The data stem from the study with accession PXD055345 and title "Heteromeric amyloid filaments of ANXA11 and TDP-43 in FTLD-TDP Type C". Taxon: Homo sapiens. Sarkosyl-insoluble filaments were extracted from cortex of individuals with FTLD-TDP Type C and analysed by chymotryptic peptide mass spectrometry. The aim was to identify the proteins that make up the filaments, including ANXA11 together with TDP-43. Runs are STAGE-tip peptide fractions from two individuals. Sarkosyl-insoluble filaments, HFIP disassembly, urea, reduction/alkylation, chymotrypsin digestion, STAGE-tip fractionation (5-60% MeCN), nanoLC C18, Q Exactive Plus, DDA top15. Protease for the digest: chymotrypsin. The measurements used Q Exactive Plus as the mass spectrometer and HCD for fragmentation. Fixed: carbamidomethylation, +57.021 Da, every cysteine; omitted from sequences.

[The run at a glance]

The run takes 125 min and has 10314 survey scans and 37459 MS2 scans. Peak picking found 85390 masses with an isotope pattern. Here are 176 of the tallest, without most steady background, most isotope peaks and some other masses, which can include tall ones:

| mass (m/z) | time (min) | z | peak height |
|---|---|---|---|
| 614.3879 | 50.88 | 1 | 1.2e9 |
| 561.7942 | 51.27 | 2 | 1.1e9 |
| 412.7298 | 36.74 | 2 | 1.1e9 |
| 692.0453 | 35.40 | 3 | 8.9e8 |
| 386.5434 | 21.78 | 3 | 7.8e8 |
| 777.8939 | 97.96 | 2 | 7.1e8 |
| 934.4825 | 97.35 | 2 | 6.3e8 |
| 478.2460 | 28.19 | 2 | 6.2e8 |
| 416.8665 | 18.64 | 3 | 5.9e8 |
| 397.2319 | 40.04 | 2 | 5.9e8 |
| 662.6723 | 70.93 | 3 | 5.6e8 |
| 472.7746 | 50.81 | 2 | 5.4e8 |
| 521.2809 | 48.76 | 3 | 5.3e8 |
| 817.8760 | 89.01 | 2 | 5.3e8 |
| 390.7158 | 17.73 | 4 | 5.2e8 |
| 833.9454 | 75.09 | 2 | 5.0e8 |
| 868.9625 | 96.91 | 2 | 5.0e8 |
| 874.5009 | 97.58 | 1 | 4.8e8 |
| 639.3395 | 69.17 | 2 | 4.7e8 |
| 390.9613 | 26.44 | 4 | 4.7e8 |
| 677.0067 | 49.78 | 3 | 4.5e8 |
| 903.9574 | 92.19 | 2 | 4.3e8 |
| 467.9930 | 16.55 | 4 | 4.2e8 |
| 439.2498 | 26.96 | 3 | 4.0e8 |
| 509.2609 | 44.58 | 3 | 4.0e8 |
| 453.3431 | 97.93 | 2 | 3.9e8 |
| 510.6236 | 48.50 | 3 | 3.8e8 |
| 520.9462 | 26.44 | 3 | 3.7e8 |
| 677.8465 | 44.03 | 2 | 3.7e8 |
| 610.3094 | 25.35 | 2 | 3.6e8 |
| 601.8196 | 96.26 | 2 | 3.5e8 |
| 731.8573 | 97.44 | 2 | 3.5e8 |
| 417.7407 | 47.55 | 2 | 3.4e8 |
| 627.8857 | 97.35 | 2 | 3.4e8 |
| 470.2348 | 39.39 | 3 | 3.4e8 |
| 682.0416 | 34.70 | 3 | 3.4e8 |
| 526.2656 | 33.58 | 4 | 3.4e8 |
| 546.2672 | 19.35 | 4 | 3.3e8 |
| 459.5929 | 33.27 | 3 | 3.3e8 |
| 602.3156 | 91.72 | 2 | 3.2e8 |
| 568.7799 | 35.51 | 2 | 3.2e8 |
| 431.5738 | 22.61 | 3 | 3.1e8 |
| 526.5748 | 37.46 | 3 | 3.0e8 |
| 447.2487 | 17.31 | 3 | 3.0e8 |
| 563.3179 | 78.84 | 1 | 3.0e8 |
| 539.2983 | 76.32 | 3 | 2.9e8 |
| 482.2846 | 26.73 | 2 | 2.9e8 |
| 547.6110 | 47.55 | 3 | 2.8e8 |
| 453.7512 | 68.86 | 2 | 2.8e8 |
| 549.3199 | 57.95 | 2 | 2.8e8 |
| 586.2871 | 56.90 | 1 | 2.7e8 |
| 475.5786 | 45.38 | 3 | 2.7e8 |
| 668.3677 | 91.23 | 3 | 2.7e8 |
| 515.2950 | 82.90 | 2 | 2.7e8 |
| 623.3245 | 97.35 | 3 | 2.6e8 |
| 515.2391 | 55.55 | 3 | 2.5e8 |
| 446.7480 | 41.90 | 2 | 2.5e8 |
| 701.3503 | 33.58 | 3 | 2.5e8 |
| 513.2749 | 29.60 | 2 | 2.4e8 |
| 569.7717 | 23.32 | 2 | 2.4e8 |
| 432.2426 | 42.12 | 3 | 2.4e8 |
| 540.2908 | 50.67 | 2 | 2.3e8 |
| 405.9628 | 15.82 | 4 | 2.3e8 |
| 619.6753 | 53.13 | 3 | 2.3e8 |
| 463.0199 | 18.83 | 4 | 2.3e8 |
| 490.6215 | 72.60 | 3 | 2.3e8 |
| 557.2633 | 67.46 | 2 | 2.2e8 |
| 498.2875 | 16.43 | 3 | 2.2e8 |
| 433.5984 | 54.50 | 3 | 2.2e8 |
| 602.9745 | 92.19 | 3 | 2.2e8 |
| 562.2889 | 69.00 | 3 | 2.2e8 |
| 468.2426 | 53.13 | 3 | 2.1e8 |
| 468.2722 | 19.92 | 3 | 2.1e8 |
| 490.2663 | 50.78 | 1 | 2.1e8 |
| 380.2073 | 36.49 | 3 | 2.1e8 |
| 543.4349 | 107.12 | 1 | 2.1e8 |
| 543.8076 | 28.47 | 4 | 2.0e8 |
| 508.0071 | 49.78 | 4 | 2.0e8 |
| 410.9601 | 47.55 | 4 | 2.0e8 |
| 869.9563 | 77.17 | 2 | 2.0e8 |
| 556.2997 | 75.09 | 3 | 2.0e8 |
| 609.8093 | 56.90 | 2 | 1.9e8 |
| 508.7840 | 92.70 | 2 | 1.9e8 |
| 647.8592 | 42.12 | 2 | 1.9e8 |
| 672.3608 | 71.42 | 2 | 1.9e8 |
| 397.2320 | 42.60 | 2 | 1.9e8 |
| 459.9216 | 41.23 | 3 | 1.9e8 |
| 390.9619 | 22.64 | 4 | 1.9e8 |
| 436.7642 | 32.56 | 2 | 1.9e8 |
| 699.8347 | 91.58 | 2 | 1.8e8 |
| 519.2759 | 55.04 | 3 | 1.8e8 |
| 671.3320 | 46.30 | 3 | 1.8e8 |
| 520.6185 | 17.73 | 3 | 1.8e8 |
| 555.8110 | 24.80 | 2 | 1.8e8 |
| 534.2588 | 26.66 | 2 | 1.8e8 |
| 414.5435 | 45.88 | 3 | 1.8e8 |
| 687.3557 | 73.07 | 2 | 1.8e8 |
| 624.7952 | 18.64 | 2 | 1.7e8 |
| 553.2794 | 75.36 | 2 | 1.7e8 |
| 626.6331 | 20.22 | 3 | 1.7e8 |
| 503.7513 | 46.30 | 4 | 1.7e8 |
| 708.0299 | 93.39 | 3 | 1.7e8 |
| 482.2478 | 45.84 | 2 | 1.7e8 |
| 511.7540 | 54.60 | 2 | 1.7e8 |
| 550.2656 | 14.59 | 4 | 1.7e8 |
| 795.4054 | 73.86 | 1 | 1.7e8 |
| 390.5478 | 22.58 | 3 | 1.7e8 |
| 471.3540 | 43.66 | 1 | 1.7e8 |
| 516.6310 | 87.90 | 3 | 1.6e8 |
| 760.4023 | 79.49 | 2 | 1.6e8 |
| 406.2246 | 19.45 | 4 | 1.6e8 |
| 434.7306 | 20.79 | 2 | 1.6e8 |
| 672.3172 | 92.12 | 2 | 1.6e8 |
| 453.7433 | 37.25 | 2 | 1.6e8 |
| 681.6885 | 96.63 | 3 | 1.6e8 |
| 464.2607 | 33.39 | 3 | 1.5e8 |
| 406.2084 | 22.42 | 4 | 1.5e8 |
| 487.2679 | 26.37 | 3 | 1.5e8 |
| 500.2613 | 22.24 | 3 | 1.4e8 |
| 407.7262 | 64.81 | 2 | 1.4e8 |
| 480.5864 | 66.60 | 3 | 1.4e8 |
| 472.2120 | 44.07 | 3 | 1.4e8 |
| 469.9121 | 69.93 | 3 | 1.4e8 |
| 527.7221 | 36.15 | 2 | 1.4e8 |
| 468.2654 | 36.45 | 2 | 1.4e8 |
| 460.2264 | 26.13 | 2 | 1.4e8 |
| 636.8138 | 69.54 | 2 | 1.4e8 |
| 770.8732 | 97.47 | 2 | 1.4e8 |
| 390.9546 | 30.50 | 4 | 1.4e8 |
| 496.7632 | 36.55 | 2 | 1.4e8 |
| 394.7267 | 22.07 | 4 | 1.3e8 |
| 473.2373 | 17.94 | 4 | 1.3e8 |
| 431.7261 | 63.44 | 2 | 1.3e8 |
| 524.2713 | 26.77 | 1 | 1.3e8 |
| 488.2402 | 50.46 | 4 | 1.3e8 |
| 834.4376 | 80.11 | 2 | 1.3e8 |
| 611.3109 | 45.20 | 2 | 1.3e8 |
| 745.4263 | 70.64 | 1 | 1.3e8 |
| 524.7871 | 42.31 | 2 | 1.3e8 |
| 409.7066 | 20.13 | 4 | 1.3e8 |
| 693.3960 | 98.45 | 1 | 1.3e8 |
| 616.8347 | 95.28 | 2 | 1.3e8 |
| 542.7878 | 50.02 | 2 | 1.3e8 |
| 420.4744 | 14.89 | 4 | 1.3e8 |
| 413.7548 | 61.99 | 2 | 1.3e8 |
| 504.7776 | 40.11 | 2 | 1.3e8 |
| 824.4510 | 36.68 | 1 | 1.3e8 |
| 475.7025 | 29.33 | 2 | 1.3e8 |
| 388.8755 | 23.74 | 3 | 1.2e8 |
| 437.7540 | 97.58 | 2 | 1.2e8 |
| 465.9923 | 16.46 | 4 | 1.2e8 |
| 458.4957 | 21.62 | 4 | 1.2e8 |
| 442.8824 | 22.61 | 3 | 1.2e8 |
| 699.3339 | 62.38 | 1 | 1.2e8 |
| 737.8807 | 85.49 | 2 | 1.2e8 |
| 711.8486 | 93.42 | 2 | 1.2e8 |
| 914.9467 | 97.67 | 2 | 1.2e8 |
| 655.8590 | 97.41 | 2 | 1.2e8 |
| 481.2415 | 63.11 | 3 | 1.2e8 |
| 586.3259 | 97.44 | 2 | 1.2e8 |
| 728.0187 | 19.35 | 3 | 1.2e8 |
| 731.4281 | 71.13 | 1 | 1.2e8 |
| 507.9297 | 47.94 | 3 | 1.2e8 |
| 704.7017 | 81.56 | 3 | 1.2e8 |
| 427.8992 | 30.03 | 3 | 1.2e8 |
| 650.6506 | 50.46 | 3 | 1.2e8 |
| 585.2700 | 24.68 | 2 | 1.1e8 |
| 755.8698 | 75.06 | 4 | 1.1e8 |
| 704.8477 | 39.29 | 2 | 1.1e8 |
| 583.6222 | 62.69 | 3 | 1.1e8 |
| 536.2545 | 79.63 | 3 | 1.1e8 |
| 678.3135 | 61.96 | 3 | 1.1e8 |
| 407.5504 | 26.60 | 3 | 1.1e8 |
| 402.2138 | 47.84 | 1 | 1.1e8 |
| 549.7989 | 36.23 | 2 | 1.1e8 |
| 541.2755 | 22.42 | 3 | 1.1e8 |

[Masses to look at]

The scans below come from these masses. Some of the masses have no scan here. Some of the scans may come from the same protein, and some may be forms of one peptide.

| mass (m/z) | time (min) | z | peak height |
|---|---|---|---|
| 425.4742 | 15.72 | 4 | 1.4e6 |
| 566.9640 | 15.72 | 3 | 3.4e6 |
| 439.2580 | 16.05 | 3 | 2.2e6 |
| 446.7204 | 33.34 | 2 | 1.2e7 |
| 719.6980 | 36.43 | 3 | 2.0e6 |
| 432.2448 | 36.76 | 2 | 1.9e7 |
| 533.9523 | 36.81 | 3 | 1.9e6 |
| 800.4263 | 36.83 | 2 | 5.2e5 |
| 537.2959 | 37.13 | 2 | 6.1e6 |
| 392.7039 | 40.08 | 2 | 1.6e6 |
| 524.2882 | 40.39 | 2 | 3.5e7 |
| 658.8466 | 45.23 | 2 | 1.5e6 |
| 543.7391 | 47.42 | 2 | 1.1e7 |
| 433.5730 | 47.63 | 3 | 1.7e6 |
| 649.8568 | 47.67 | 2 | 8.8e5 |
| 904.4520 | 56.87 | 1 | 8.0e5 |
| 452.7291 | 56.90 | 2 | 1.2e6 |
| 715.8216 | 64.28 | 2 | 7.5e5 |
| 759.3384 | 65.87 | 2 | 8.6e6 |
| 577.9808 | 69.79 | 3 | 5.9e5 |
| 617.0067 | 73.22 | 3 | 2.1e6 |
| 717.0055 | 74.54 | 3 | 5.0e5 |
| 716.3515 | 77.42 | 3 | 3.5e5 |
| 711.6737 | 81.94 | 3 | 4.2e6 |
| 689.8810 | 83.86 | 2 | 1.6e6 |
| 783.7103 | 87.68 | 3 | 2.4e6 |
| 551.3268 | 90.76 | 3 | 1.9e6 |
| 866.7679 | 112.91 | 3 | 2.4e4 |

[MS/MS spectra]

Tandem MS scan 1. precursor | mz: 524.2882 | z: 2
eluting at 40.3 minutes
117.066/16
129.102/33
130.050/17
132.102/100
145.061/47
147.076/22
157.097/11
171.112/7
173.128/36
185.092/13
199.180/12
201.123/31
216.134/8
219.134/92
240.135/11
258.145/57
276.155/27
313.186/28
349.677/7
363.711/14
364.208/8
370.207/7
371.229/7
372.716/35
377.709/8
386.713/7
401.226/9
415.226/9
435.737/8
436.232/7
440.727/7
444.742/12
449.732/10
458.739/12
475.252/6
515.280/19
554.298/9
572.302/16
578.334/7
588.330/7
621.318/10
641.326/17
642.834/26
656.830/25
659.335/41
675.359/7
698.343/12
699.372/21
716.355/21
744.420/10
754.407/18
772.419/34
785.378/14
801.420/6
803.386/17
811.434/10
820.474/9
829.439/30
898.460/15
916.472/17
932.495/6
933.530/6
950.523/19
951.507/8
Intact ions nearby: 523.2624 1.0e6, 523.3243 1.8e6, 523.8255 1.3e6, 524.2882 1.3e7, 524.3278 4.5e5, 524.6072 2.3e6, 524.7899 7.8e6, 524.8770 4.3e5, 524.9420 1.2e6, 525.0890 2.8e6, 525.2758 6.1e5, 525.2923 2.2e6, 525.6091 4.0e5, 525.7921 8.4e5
Peak assignments: y1 (132.102), y2 (219.134), y3 (276.155), y10 (950.523), b2 (185.092), b3 (313.186), b6 (572.302), b7 (659.335), b8 (772.419), b8²⁺ (386.713), b9 (829.439), b9²⁺ (415.226), b10 (916.472), b10²⁺ (458.739), y2-H2O (201.123), y3-H2O (258.145), y4-H2O (371.229), y10-H2O (932.495), b6-H2O (554.298), b7-H2O (641.326), b8-H2O (754.407), b8-H2O²⁺ (377.709), b9-H2O (811.434), b10-H2O (898.460), b10-H2O²⁺ (449.732), a2 (157.097), a8 (744.420), parent-H2O²⁺ (515.280), int. GS-CO (117.066), int. GS (145.061), int. IG (171.112), int. SK (216.134)
Proposed sequence: PSKTSASIGSL
Confidence: near certain, 99%
From: Myelin proteolipid protein (PLP1, P60201)

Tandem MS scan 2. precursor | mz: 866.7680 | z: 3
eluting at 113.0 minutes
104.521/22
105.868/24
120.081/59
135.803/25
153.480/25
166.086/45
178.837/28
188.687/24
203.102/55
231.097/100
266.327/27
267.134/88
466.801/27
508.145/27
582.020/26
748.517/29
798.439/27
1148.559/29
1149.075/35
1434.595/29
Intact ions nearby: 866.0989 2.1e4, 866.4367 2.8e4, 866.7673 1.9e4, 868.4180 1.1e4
Peak assignments: no assignments
Proposed sequence: no reliable match

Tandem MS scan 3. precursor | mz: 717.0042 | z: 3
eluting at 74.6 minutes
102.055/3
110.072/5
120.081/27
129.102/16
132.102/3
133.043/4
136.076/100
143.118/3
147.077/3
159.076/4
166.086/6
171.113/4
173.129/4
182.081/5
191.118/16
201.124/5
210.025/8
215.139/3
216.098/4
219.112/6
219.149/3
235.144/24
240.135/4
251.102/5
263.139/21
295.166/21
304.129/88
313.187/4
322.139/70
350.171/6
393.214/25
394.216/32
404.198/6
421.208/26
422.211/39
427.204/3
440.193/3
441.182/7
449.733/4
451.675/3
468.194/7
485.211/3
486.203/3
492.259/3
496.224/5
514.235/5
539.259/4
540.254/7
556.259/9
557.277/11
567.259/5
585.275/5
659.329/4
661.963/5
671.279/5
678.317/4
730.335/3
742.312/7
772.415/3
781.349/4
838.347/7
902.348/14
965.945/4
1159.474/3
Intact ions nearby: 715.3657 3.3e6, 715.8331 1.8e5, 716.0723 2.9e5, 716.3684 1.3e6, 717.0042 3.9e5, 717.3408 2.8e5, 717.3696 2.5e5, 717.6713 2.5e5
Peak assignments: y1 (182.081), y3 (485.211), y4 (556.259), y5 (671.279), y6 (742.312), y7 (902.348), y7²⁺ (451.675), y10 (1159.474), y18²⁺ (965.945), b2 (219.112), y3-NH3 (468.194), y6-CH4SO (678.317), y7-CH4SO (838.347), a2 (191.118), int. PSK (313.187), imm. F (120.081), imm. C(cam) (133.043), imm. Y (136.076)
Proposed sequence: AFPSKTSASIGSLCADARM(ox)Y
Confidence: very likely, 90%
From: Myelin proteolipid protein (PLP1, P60201)

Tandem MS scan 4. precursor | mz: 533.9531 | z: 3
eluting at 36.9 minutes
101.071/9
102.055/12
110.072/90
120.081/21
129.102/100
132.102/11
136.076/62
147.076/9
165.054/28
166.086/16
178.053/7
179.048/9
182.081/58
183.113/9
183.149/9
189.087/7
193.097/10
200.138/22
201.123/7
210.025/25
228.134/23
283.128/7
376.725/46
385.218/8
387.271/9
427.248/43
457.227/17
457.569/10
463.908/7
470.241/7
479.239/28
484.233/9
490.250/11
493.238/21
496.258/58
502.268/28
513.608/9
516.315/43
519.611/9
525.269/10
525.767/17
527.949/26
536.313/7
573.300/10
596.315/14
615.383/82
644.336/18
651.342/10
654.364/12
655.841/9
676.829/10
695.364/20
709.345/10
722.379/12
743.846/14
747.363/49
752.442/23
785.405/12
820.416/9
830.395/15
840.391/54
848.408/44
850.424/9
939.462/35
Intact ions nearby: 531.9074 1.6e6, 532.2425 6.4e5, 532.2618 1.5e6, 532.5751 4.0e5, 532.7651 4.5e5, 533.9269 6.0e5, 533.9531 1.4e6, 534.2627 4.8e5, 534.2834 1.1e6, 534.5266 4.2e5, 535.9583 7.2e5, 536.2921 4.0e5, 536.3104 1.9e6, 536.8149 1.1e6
Peak assignments: y1 (132.102), y3 (387.271), y4 (516.315), y5 (615.383), y6 (752.442), y6²⁺ (376.725), y7²⁺ (427.248), b7 (747.363), b8 (848.408), b9²⁺ (493.238), b8-H2O (830.395), b9-H2O²⁺ (484.233), b12-NH3²⁺ (676.829), a2 (147.076), a8 (820.416), parent-H2O³⁺ (527.949), int. VER (385.218), imm. E (102.055), imm. H (110.072)
Proposed sequence: SSVRSTETHVERVL
Confidence: very likely, 90%
From: Tyrosine-protein phosphatase non-receptor type 23 (PTPN23, Q9H3S7)

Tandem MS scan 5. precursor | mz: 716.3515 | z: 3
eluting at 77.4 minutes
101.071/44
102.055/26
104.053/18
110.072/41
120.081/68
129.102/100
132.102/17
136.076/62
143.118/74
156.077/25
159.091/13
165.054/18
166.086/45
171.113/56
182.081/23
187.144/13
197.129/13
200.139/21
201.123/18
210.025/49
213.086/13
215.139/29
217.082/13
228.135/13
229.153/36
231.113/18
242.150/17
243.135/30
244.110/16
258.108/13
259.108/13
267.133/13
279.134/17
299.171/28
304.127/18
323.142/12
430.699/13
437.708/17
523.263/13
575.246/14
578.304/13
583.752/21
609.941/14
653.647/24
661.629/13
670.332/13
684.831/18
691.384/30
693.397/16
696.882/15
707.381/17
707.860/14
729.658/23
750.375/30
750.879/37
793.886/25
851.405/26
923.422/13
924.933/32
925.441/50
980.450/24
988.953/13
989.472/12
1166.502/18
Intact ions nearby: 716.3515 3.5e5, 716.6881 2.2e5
Peak assignments: y1 (132.102), y13²⁺ (750.375), y14²⁺ (793.886), y15²⁺ (851.405), y16²⁺ (924.933), y17²⁺ (988.953), b2 (171.113), b3 (299.171), y2-H2O (243.135), y17-NH3²⁺ (980.450), a2 (143.118), imm. Q (101.071), imm. E (102.055), imm. F (120.081), imm. W (159.091), y13²⁺+i (750.879), y16²⁺+i (925.441)
Proposed sequence: AVQFDSPEWERTPGSAKEL
Confidence: very likely, 90%
From: SH2 domain-containing adapter protein D (SHD, Q96IW2)

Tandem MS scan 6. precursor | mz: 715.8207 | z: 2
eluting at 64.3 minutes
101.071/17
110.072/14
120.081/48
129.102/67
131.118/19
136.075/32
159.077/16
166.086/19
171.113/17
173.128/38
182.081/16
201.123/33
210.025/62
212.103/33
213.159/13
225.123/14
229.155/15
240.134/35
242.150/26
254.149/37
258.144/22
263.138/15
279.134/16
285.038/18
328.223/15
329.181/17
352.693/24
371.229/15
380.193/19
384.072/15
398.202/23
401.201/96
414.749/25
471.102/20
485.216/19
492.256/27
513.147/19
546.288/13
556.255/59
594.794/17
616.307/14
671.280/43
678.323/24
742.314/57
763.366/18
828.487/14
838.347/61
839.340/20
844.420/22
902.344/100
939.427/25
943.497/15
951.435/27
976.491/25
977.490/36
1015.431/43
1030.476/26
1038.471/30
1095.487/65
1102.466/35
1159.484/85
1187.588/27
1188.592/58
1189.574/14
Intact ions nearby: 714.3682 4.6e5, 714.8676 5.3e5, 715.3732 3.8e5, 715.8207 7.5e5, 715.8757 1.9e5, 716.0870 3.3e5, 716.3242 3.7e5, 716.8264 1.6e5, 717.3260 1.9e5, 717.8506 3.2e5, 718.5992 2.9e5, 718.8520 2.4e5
Compared with scan 3, this peptide measures about 718.36 Da lighter. Recurring here: that scan's y1, y3, y4, y5, y6, y7 and y10.
Peak assignments: y1 (182.081), y3 (485.216), y4 (556.255), y5 (671.280), y6 (742.314), y7 (902.344), y8 (1015.431), y9 (1102.466), y10 (1159.484), b2 (159.077), b4 (329.181), y4-CH4SO (492.256), y6-CH4SO (678.323), y7-CH4SO (838.347), y8-CH4SO (951.435), y9-CH4SO (1038.471), y10-CH4SO (1095.487), b3-H2O (254.149), b5-H2O (398.202), int. SIG-H2O (240.134), int. SIG (258.144), int. IGSL (371.229), imm. Y (136.075)
Proposed sequence: ASIGSLCADARM(ox)Y
Confidence: near certain, 99%
From: Myelin proteolipid protein (PLP1, P60201)

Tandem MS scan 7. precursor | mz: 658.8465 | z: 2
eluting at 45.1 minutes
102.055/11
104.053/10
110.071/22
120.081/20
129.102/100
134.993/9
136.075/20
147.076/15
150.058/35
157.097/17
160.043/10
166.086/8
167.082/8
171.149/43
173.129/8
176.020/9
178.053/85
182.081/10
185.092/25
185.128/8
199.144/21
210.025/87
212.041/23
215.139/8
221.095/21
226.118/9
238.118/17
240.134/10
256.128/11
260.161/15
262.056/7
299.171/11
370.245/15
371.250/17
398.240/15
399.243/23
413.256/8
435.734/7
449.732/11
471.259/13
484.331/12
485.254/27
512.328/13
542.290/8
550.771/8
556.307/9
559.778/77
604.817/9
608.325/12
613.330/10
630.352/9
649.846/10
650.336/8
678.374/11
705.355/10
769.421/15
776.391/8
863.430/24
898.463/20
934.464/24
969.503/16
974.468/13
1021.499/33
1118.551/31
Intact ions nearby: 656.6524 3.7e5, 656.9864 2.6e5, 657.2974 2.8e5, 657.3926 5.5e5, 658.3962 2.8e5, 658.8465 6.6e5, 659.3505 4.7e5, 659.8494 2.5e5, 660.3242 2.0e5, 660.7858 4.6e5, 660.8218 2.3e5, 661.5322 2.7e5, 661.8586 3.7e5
Peak assignments: y1 (150.058), y2 (221.095), y7 (705.355), y8 (776.391), y9 (863.430), y10 (934.464), y11 (1021.499), y12 (1118.551), y12²⁺ (559.778), b2 (199.144), y12-H2O²⁺ (550.771), a2 (171.149), parent-H2O²⁺ (649.846), parent-NH3²⁺ (650.336), int. PSA-H2O (238.118), int. PSA (256.128), int. PSASAK (542.290), imm. E (102.055), imm. M (104.053)
Proposed sequence: VVPSASAKAGVEAM
Confidence: near certain, 99%
From: 2,4-dienoyl-CoA reductase [(3E)-enoyl-CoA-producing], mitochondrial (DECR1, Q16698)

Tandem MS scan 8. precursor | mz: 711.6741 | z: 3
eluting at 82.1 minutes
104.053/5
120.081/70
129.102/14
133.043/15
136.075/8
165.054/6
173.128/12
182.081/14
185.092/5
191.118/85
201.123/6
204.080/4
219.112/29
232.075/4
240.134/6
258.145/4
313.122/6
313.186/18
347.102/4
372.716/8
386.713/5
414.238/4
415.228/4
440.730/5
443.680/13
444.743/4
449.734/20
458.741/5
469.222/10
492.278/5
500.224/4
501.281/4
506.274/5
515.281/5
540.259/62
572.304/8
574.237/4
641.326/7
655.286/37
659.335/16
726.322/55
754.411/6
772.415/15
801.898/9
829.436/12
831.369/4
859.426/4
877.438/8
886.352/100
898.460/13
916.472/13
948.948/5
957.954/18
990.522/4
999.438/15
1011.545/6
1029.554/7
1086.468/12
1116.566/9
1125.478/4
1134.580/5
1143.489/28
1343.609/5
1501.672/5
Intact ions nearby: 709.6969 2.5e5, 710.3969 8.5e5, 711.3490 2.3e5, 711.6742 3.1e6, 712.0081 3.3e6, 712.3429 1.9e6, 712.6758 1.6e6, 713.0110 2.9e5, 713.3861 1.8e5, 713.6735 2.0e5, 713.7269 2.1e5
Relative to scan 3, the neutral mass is about 15.99 Da lighter. Recurring here: that scan's b2 and y1. Shifted by that mass: that scan's y3 to 469.222, y4 to 540.259, y5 to 655.286, y6 to 726.322, y7 to 886.352.
Peak assignments: y1 (182.081), y2 (313.122), y3 (469.222), y4 (540.259), y5 (655.286), y6 (726.322), y7 (886.352), y7²⁺ (443.680), y8 (999.438), y8²⁺ (500.224), y9 (1086.468), y10 (1143.489), y12 (1343.609), y14 (1501.672), y18²⁺ (957.954), b2 (219.112), b9 (877.438), b10 (990.522), b12 (1134.580), y10-H2O (1125.478), y18-H2O²⁺ (948.948), b9-H2O (859.426), b12-H2O (1116.566), a2 (191.118), int. SI-CO (173.128), int. PS (185.092), int. SI (201.123), int. CA-CO (204.080), int. CA (232.075), int. SIG-H2O (240.134), int. SIG (258.145), int. PSK (313.186), int. CAD (347.102), int. PSKTSA (572.304), imm. M (104.053), imm. F (120.081), imm. C(cam) (133.043), imm. Y (136.075)
Proposed sequence: AFPSKTSASIGSLCADARMY
Confidence: near certain, 99%
From: Myelin proteolipid protein (PLP1, P60201)

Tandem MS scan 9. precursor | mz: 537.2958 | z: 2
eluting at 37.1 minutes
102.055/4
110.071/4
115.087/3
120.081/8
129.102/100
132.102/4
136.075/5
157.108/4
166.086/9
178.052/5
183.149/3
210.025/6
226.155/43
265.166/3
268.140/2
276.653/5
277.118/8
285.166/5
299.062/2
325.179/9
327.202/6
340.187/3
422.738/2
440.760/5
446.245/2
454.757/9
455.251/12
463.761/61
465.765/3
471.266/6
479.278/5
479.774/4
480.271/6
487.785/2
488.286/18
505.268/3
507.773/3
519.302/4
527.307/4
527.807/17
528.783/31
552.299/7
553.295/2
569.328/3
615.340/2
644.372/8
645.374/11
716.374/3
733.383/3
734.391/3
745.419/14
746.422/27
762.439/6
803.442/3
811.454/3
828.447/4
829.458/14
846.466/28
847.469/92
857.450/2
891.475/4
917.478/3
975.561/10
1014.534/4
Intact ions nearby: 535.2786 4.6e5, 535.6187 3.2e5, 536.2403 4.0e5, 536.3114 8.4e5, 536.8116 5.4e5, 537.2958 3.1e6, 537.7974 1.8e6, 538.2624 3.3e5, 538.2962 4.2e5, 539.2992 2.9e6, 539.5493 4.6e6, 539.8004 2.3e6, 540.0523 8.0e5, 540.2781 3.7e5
Peak assignments: y1 (166.086), y4 (505.268), y7 (917.478), b2 (285.166), b4 (569.328), b7²⁺ (454.757), y2-H2O (277.118), b2-NH3 (268.140), b4-NH3 (552.299), b4-NH3²⁺ (276.653), b5-NH3²⁺ (325.179), b6-NH3 (762.439), b7-NH3 (891.475), b7-NH3²⁺ (446.245), parent-NH3²⁺ (528.783), imm. E (102.055), imm. F (120.081)
Proposed sequence: RQQRPLEF
Confidence: likely, 75%
From: Myeloid leukemia factor 2 (MLF2, Q15773), if the peptide is right

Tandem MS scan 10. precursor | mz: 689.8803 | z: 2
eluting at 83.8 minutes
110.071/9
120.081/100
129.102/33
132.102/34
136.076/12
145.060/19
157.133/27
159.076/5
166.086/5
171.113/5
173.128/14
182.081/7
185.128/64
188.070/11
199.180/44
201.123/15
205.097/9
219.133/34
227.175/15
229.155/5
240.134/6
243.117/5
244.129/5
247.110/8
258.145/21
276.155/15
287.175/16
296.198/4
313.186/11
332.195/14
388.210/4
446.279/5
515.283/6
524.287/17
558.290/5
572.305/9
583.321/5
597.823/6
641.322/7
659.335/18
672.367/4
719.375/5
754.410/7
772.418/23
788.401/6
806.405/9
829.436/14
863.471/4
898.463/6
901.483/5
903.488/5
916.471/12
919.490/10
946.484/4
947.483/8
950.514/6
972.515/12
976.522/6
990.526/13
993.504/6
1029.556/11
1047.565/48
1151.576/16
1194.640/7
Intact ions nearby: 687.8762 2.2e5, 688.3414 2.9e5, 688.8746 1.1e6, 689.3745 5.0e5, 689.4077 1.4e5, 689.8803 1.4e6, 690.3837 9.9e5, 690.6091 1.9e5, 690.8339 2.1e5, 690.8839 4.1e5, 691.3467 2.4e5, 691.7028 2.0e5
Compared with scan 1, this peptide measures about 331.18 Da heavier. The peaks in common include that scan's y1, y2, y3 and y10. Shifted by that mass: scan 1's b6 to 903.488 (b9 here), b7 to 990.526 (b10 here).
Peak assignments: y1 (132.102), y2 (219.133), y3 (276.155), y10 (950.514), y11 (1047.565), y11²⁺ (524.287), y12 (1194.640), y12²⁺ (597.823), b2 (185.128), b3 (332.195), b9 (903.488), b10 (990.526), y2-H2O (201.123), y3-H2O (258.145), y11-H2O (1029.556), y11-H2O²⁺ (515.283), b10-H2O (972.515), b12-NH3²⁺ (572.305), a2 (157.133), int. GS (145.060), int. SA (159.076), int. IG (171.113), int. PSK (313.186), imm. F (120.081)
Proposed sequence: IAFPSKTSASIGSL
Confidence: near certain, 99%
From: Myelin proteolipid protein (PLP1, P60201)

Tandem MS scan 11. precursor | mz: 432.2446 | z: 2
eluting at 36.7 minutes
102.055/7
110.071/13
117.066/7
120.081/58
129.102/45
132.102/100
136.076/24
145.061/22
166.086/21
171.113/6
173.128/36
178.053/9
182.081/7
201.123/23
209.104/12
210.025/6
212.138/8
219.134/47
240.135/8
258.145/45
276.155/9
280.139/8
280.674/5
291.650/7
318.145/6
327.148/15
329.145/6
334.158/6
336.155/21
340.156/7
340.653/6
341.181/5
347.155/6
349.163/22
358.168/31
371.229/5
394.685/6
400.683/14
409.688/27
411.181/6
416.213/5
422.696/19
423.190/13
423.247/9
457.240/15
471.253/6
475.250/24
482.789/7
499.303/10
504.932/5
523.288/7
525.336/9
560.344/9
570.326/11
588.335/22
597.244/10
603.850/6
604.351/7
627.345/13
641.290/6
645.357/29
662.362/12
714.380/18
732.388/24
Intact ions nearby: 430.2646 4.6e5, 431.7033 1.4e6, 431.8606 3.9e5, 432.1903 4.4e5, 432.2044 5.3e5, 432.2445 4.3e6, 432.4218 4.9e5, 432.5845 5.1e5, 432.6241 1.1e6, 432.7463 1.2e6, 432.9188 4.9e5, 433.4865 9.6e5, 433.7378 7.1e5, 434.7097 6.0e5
Relative to scan 1, this peptide measures about 184.09 Da lighter. The peaks in common include that scan's y1, y2 and y3. Shifted by that mass: that scan's b7 to 475.250 (b5 here), b8 to 588.335 (b6 here), b9 to 645.357 (b7 here), b10 to 732.388 (b8 here).
Peak assignments: y1 (132.102), y2 (219.134), y3 (276.155), b5 (475.250), b6 (588.335), b7 (645.357), b8 (732.388), y2-H2O (201.123), y3-H2O (258.145), y4-H2O (371.229), b2-H2O (212.138), b5-H2O (457.240), b6-H2O (570.326), b7-H2O (627.345), b8-H2O (714.380), a6 (560.344), int. TSAS (347.155)
Proposed sequence: KTSASIGSL
Confidence: near certain, 99%
From: Myelin proteolipid protein (PLP1, P60201)

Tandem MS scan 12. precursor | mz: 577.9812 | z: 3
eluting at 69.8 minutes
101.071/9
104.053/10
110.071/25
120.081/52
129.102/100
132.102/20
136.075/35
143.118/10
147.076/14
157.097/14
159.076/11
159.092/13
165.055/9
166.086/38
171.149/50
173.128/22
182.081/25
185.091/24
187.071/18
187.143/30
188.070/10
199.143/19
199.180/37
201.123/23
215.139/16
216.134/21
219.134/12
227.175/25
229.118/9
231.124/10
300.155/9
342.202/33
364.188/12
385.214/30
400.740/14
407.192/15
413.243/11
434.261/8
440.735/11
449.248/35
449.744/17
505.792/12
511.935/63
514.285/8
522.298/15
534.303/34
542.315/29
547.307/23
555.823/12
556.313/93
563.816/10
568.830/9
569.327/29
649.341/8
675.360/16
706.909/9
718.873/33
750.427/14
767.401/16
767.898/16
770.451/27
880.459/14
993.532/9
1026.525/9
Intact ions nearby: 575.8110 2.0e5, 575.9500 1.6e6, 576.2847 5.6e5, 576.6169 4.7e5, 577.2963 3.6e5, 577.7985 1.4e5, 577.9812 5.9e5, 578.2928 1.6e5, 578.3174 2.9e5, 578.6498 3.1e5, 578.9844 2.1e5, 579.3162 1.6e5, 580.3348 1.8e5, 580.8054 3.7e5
Peak assignments: y1 (132.102), y2 (219.134), y4 (434.261), y14²⁺ (675.360), y15²⁺ (718.873), y16²⁺ (767.401), y16³⁺ (511.935), b2 (199.143), y2-H2O (201.123), a2 (171.149), imm. M (104.053), y16²⁺+i (767.898)
Proposed sequence: VVPSASAKAGVEAMSKSL
Confidence: very likely, 90%
From: 2,4-dienoyl-CoA reductase [(3E)-enoyl-CoA-producing], mitochondrial (DECR1, Q16698)

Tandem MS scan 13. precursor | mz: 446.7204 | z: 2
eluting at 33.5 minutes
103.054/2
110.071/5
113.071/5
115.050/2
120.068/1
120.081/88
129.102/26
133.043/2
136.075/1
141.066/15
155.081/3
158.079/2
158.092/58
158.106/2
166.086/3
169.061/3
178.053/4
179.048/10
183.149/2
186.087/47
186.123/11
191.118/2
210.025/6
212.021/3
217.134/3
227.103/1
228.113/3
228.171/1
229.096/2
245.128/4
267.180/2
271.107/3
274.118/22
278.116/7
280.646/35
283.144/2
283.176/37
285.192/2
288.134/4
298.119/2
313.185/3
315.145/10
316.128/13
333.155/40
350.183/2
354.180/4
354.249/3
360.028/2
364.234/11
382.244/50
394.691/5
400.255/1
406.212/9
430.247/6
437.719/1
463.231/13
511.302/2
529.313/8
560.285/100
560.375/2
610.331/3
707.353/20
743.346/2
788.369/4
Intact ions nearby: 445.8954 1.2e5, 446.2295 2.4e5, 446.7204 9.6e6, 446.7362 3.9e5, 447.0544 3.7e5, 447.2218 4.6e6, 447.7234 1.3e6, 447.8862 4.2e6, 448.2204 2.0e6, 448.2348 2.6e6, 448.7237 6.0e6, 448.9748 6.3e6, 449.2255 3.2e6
Peak assignments: y1 (179.048), y2 (278.116), y3 (406.212), y4 (463.231), y5 (560.285), y5²⁺ (280.646), y6 (707.353), y6²⁺ (354.180), b2 (186.087), b3 (333.155), b2-NH3 (169.061), b3-H2O (315.145), b3-NH3 (316.128), a2 (158.092), parent-H2O²⁺ (437.719), int. PG (155.081), int. GK (186.123), int. FP-CO (217.134), int. KV (228.171), int. FP (245.128), int. PGK (283.176), int. GKV (285.192), int. PGKV (382.244), int. FPGK (430.247), imm. F (120.081), imm. C(cam) (133.043)
Proposed sequence: NAFPGKVC
Confidence: near certain, 99%
From: Myelin proteolipid protein (PLP1, P60201)

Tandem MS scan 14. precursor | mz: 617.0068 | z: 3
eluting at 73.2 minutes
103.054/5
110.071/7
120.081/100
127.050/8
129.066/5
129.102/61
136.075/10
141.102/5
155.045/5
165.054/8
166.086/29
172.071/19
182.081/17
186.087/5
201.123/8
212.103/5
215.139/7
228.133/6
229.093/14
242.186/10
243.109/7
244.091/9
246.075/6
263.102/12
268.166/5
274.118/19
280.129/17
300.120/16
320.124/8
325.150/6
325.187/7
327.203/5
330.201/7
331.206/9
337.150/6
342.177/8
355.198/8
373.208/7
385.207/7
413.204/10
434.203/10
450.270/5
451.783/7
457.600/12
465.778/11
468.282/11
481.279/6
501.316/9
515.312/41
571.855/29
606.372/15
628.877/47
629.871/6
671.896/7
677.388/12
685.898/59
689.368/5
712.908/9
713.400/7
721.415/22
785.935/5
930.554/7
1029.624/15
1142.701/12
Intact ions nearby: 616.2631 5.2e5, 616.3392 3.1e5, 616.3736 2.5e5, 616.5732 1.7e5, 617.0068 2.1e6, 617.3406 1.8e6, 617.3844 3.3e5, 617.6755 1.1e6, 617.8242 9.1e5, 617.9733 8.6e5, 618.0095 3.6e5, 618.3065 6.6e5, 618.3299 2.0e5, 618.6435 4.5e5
Peak assignments: y1 (166.086), y2 (280.129), y3 (337.150), b2 (242.186), b6 (606.372), b9 (930.554), b9²⁺ (465.778), b10 (1029.624), b10²⁺ (515.312), b11 (1142.701), b11²⁺ (571.855), b12²⁺ (628.877), b13²⁺ (685.898), b14²⁺ (721.415), y2-NH3 (263.102), y3-NH3 (320.124), b13-NH3²⁺ (677.388), b14-NH3²⁺ (712.908), int. AG (129.066), int. GN (172.071), int. NA (186.087), int. PN (212.103), int. NI (228.133), int. NN (229.093), int. AGN (243.109), int. PNI (325.187), int. NIV (327.203), int. INN (342.177), imm. H (110.071), imm. F (120.081)
Proposed sequence: IKVAGHPNIVINNAAGNF
Confidence: near certain, 98%
From: 2,4-dienoyl-CoA reductase [(3E)-enoyl-CoA-producing], mitochondrial (DECR1, Q16698)

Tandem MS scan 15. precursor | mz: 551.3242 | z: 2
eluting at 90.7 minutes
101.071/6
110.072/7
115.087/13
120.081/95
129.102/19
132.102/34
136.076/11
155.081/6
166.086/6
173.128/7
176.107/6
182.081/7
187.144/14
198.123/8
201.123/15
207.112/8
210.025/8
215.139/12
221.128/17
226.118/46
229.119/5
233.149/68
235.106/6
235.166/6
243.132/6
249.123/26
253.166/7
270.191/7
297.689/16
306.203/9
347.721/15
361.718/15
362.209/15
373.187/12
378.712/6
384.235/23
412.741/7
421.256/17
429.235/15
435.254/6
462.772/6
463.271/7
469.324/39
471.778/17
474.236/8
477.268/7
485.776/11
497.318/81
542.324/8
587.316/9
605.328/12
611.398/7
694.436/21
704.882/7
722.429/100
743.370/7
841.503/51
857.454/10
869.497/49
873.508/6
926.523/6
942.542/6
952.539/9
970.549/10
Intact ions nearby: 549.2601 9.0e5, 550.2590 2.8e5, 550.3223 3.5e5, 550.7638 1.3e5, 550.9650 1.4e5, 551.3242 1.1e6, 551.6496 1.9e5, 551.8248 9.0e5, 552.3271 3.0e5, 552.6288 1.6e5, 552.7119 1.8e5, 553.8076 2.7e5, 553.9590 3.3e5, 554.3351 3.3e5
Peak assignments: y1 (132.102), y2 (233.149), y5 (605.328), b2 (270.191), b3 (384.235), b4 (497.318), b5²⁺ (297.689), b6 (722.429), b6²⁺ (361.718), b7 (869.497), b7²⁺ (435.254), b8 (970.549), b8²⁺ (485.776), y2-H2O (215.139), y3-H2O (362.209), y5-H2O (587.316), b2-NH3 (253.166), b8-H2O (952.539), a4 (469.324), a6 (694.436), a7 (841.503), int. PQ-CO (198.123), int. FT-CO (221.128), int. PQ (226.118), int. FT (249.123), int. PQF (373.187), int. PQFT (474.236), imm. Q (101.071), imm. F (120.081)
Proposed sequence: LRNIPQFTL
Confidence: near certain, 99%
From: AFG1-like ATPase (AFG1L, Q8WV93)

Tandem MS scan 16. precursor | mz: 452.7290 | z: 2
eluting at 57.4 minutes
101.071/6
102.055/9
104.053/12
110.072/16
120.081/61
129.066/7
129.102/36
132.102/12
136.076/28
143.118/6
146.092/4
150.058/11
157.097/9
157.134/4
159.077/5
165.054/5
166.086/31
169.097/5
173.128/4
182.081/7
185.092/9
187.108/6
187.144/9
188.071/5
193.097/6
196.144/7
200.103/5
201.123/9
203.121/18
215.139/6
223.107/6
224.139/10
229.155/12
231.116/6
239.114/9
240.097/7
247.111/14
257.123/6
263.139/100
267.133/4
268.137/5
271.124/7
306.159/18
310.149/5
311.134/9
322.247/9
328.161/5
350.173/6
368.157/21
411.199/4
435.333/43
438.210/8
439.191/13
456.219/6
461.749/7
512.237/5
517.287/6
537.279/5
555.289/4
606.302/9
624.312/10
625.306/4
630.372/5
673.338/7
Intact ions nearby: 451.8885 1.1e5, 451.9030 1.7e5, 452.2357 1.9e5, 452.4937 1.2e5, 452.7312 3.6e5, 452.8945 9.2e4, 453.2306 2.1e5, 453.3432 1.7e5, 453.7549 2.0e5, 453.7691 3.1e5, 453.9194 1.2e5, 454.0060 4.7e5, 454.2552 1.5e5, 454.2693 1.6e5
Peak assignments: y1 (166.086), y2 (263.139), y3 (350.173), b2 (257.123), b3 (328.161), b5 (456.219), b6 (555.289), b2-H2O (239.114), b2-NH3 (240.097), b3-H2O (310.149), b3-NH3 (311.134), b4-NH3 (368.157), b5-H2O (438.210), b5-NH3 (439.191), b6-H2O (537.279), b7-H2O (624.312), a1 (101.071), int. AG (129.066), int. SP-CO (157.097), int. VS-H2O (169.097), int. SP (185.092), int. VS (187.108), int. QA (200.103), imm. F (120.081)
Proposed sequence: QQAGAVSPF
Confidence: near certain, 99%
From: Myeloid leukemia factor 2 (MLF2, Q15773)

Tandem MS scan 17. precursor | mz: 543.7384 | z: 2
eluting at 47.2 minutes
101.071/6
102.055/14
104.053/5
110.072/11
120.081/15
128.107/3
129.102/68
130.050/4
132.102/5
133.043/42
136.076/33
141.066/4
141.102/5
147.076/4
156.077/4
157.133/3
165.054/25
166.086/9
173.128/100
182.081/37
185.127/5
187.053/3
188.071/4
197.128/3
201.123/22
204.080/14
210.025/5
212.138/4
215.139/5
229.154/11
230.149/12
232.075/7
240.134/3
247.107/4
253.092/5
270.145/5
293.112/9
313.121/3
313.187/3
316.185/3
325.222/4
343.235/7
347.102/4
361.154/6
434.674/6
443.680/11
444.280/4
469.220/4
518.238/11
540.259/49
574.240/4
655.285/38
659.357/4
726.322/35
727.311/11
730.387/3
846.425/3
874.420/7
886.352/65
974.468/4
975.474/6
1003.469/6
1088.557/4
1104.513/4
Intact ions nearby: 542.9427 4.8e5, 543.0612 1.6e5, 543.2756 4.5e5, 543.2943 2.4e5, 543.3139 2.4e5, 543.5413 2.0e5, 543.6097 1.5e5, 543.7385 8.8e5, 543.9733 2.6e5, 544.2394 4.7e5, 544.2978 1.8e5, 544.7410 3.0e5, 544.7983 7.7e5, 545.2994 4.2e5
Relative to scan 8, this peptide measures about 1046.54 Da lighter. Shared peaks include scan 8's y1, y2, y3, y4, y5, y6, y7 and y7²⁺.
Peak assignments: y1 (182.081), y2 (313.121), y3 (469.220), y4 (540.259), y5 (655.285), y6 (726.322), y7 (886.352), y7²⁺ (443.680), b2 (201.123), b3 (361.154), y7-H2O²⁺ (434.674), a2 (173.128), int. CA-CO (204.080), int. CA (232.075), int. CAD (347.102), imm. M (104.053), imm. C(cam) (133.043), imm. Y (136.076)
Proposed sequence: SLCADARMY
Confidence: near certain, 99%
From: Myelin proteolipid protein (PLP1, P60201)

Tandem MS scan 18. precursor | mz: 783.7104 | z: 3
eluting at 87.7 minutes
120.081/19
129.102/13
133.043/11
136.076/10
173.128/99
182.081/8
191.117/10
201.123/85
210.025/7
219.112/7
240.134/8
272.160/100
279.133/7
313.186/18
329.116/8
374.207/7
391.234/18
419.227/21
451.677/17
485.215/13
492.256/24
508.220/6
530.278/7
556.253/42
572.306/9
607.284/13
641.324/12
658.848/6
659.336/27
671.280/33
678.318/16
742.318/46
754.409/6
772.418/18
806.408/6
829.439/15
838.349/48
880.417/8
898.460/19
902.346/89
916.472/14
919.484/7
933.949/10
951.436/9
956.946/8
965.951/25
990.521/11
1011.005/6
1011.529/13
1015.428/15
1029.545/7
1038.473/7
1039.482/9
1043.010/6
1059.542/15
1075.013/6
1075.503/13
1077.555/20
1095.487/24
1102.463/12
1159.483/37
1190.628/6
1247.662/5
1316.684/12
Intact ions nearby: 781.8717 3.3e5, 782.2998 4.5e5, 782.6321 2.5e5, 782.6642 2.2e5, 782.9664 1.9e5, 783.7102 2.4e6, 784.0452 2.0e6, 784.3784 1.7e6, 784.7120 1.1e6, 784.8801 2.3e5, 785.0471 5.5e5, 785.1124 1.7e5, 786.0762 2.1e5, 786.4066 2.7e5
Compared with scan 3, the neutral mass is about 200.12 Da heavier. Recurring here: scan 3's y3, y4, y5, y6, y7, y7²⁺, y10 and y18²⁺. Moved by the same mass: that scan's b2 to 419.227 (b4 here).
Peak assignments: y1 (182.081), y2 (329.116), y3 (485.215), y4 (556.253), y5 (671.280), y6 (742.318), y7 (902.346), y7²⁺ (451.677), y8 (1015.428), y8²⁺ (508.220), y9 (1102.463), y10 (1159.483), y18²⁺ (965.951), y19²⁺ (1039.482), y20²⁺ (1075.013), b2 (201.123), b3 (272.160), b4 (419.227), b9 (919.484), b10 (990.521), b11 (1077.555), b12 (1190.628), b13 (1247.662), b20²⁺ (1011.005), y4-CH4SO (492.256), y5-CH4SO (607.284), y6-CH4SO (678.318), y7-CH4SO (838.349), y8-CH4SO (951.436), y10-CH4SO (1095.487), y18-CH4SO²⁺ (933.949), y18-H2O²⁺ (956.946), y20-CH4SO²⁺ (1043.010), b11-H2O (1059.542), b11-H2O²⁺ (530.278), b14-H2O (1316.684), b14-H2O²⁺ (658.848), b14-NH3²⁺ (659.336), a2 (173.128), a4 (391.234), int. AF-CO (191.117), int. AF (219.112), int. PSK (313.186), int. PSKTSA (572.306), imm. F (120.081), imm. C(cam) (133.043), imm. Y (136.076)
Proposed sequence: SIAFPSKTSASIGSLCADARM(ox)Y
Confidence: near certain, 99%
From: Myelin proteolipid protein (PLP1, P60201)

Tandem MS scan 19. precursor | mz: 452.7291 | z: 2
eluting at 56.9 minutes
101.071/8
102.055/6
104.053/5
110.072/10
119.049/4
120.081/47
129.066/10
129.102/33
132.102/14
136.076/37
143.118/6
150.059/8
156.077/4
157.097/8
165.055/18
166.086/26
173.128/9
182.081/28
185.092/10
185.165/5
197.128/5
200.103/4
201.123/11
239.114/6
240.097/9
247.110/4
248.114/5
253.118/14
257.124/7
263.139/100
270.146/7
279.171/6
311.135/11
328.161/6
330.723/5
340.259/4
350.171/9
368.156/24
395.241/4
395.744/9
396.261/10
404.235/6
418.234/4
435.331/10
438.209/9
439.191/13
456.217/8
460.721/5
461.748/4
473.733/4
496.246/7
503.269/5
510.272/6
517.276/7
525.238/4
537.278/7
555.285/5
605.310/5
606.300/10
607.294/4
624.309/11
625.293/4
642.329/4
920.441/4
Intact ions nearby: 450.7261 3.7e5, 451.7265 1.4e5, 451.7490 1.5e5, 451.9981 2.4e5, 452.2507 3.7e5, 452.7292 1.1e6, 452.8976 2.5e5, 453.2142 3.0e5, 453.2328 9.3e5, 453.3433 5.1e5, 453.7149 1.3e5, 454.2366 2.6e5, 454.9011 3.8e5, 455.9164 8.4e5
Same precursor as scan 16. Shared peaks include scan 16's b2, b3, b5, b6, y1, y2 and y3.
Peak assignments: y1 (166.086), y2 (263.139), y3 (350.171), b2 (257.124), b3 (328.161), b5 (456.217), b6 (555.285), b2-H2O (239.114), b2-NH3 (240.097), b3-NH3 (311.135), b4-NH3 (368.156), b5-H2O (438.209), b5-NH3 (439.191), b6-H2O (537.278), b7-H2O (624.309), b7-NH3 (625.293), a1 (101.071), int. AG (129.066), int. SP-CO (157.097), int. SP (185.092), int. QA (200.103), imm. F (120.081)
Proposed sequence: QQAGAVSPF
Confidence: near certain, 99%
From: Myeloid leukemia factor 2 (MLF2, Q15773)

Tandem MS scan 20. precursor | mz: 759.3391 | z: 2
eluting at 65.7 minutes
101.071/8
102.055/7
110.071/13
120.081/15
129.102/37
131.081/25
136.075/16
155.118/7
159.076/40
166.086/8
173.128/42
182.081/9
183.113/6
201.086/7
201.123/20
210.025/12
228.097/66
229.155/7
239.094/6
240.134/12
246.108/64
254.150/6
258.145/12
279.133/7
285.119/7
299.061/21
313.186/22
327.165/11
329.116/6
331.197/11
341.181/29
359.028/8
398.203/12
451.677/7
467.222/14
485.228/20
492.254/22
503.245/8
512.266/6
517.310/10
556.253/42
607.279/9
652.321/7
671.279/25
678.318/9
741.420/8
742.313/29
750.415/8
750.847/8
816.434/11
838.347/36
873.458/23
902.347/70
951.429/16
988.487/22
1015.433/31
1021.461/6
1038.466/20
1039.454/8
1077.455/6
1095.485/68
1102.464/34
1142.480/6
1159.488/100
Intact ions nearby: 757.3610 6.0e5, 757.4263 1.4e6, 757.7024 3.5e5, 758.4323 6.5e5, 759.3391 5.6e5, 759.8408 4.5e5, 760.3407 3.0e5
Relative to scan 6, this peptide measures about 87.04 Da heavier. Recurring here: scan 6's y1, y4, y5, y6, y7, y8, y9 and y10. Moved by the same mass: scan 6's b2 to 246.108 (b3 here).
Peak assignments: y1 (182.081), y2 (329.116), y4 (556.253), y5 (671.279), y6 (742.313), y7 (902.347), y7²⁺ (451.677), y8 (1015.433), y9 (1102.464), y10 (1159.488), b2 (159.076), b3 (246.108), b6 (503.245), y4-CH4SO (492.254), y5-CH4SO (607.279), y6-CH4SO (678.318), y7-CH4SO (838.347), y8-CH4SO (951.429), y9-CH4SO (1038.466), y10-CH4SO (1095.485), b3-H2O (228.097), b4-H2O (341.181), b5-H2O (398.203), a2 (131.081), int. SI-CO (173.128), int. SI-H2O (183.113), int. SI (201.123), int. SIG-H2O (240.134), int. SIG (258.145), imm. Y (136.075)
Proposed sequence: SASIGSLCADARM(ox)Y
Confidence: near certain, 99%
From: Myelin proteolipid protein (PLP1, P60201)

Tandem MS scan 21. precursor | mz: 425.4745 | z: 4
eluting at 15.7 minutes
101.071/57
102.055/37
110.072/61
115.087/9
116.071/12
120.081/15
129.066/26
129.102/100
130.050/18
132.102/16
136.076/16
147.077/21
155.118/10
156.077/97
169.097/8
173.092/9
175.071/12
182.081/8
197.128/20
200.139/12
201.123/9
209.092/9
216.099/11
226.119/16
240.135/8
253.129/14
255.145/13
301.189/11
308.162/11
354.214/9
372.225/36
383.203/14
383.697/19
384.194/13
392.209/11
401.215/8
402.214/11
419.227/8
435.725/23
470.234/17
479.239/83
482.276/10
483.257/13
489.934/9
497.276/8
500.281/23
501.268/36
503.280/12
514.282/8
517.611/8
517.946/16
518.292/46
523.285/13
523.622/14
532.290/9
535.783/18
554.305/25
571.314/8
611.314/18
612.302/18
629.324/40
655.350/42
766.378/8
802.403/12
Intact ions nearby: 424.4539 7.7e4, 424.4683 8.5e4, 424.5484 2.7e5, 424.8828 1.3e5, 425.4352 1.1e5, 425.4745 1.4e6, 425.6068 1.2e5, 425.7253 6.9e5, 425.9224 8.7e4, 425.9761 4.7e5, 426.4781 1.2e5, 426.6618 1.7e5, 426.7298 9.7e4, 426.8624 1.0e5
Peak assignments: y1 (156.077), y2 (255.145), y5 (554.305), y6 (655.350), y7²⁺ (392.209), y8²⁺ (435.725), y9²⁺ (479.239), y10²⁺ (535.783), b2 (200.139), b3 (301.189), b4 (372.225), b5 (501.268), b6 (629.324), y7-NH3 (766.378), y7-H2O²⁺ (383.203), y7-NH3²⁺ (383.697), y9-H2O²⁺ (470.234), b4-H2O (354.214), b5-H2O (483.257), b6-H2O (611.314), b6-NH3 (612.302), int. SS-CO (147.077), int. AT (173.092), int. SS (175.071), int. IS (201.123), int. SQ (216.099), int. TGNK (401.215), imm. Q (101.071), imm. E (102.055), imm. H (110.072)
Proposed sequence: KATAEQISSQTGNKVH
Confidence: near certain, 99%
From: 2,4-dienoyl-CoA reductase [(3E)-enoyl-CoA-producing], mitochondrial (DECR1, Q16698)

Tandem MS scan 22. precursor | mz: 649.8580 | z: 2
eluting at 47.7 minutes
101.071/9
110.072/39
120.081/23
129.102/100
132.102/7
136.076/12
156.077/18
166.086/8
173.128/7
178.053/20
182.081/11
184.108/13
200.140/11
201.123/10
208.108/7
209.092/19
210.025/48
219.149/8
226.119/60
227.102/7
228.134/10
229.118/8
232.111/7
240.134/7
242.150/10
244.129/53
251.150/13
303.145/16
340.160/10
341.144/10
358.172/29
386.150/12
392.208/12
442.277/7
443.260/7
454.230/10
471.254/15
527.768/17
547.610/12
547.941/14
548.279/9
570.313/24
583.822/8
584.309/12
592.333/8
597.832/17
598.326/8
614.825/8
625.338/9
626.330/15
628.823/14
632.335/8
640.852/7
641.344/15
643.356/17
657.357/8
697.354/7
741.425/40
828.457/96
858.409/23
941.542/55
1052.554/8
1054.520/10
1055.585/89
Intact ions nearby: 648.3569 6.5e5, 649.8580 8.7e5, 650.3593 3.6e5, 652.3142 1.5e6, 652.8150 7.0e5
Peak assignments: y1 (132.102), y6 (741.425), y7 (828.457), y8 (941.542), y9 (1055.585), b2 (244.129), b3 (358.172), b4 (471.254), b9 (1054.520), b9²⁺ (527.768), b10²⁺ (584.309), b2-H2O (226.119), b2-NH3 (227.102), b3-H2O (340.160), b3-NH3 (341.144), b4-NH3 (454.230), a4 (443.260), parent-H2O²⁺ (640.852), parent-NH3²⁺ (641.344), int. IS-CO (173.128), int. NI-CO (200.140), int. IS (201.123), int. NI (228.134)
Proposed sequence: DKNISPRENIL
Confidence: near certain, 99%
From: Stearoyl-CoA desaturase (SCD, O00767)

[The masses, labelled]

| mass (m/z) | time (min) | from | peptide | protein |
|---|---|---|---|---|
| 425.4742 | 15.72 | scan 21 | KATAEQISSQTGNKVH | DECR1 |
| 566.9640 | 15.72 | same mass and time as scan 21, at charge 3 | KATAEQISSQTGNKVH | DECR1 |
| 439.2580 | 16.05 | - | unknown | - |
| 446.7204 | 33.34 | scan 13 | NAFPGKVC | PLP1 |
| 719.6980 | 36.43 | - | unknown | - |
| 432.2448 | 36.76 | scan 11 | KTSASIGSL | PLP1 |
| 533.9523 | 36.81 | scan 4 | SSVRSTETHVERVL | PTPN23 |
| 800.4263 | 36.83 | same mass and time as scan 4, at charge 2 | SSVRSTETHVERVL | PTPN23 |
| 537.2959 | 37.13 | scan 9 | RQQRPLEF (uncertain) | MLF2, if the peptide is right |
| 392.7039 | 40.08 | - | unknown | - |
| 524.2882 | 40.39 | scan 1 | PSKTSASIGSL | PLP1 |
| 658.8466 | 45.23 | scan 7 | VVPSASAKAGVEAM | DECR1 |
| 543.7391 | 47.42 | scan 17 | SLCADARMY | PLP1 |
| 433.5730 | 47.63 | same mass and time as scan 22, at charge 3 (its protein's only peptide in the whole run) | DKNISPRENIL | SCD (rests on one peptide) |
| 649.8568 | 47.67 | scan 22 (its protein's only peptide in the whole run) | DKNISPRENIL | SCD (rests on one peptide) |
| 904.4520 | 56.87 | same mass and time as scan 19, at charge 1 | QQAGAVSPF | MLF2 |
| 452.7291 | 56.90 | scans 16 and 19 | QQAGAVSPF | MLF2 |
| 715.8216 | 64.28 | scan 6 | ASIGSLCADARM(ox)Y | PLP1 |
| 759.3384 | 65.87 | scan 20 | SASIGSLCADARM(ox)Y | PLP1 |
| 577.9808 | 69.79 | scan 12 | VVPSASAKAGVEAMSKSL | DECR1 |
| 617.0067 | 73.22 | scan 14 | IKVAGHPNIVINNAAGNF | DECR1 |
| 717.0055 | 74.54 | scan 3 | AFPSKTSASIGSLCADARM(ox)Y | PLP1 |
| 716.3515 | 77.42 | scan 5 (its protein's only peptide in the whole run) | AVQFDSPEWERTPGSAKEL | SHD (rests on one peptide) |
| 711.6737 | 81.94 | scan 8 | AFPSKTSASIGSLCADARMY | PLP1 |
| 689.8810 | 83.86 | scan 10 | IAFPSKTSASIGSL | PLP1 |
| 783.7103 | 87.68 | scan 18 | SIAFPSKTSASIGSLCADARM(ox)Y | PLP1 |
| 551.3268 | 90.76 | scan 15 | LRNIPQFTL | AFG1L |
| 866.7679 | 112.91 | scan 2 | unknown | - |

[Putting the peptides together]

- Scans 1, 3, 6, 8, 10, 11, 13, 17, 18 and 20: 9 peptides of Myelin proteolipid protein (PLP1, P60201). These scans cover residues 186-207 and 213-220 of its 277 residues.
- Scans 7, 12, 14 and 21: 4 peptides of 2,4-dienoyl-CoA reductase [(3E)-enoyl-CoA-producing], mitochondrial (DECR1, Q16698). These scans cover residues 97-112, 132-149 and 207-224 of its 335 residues.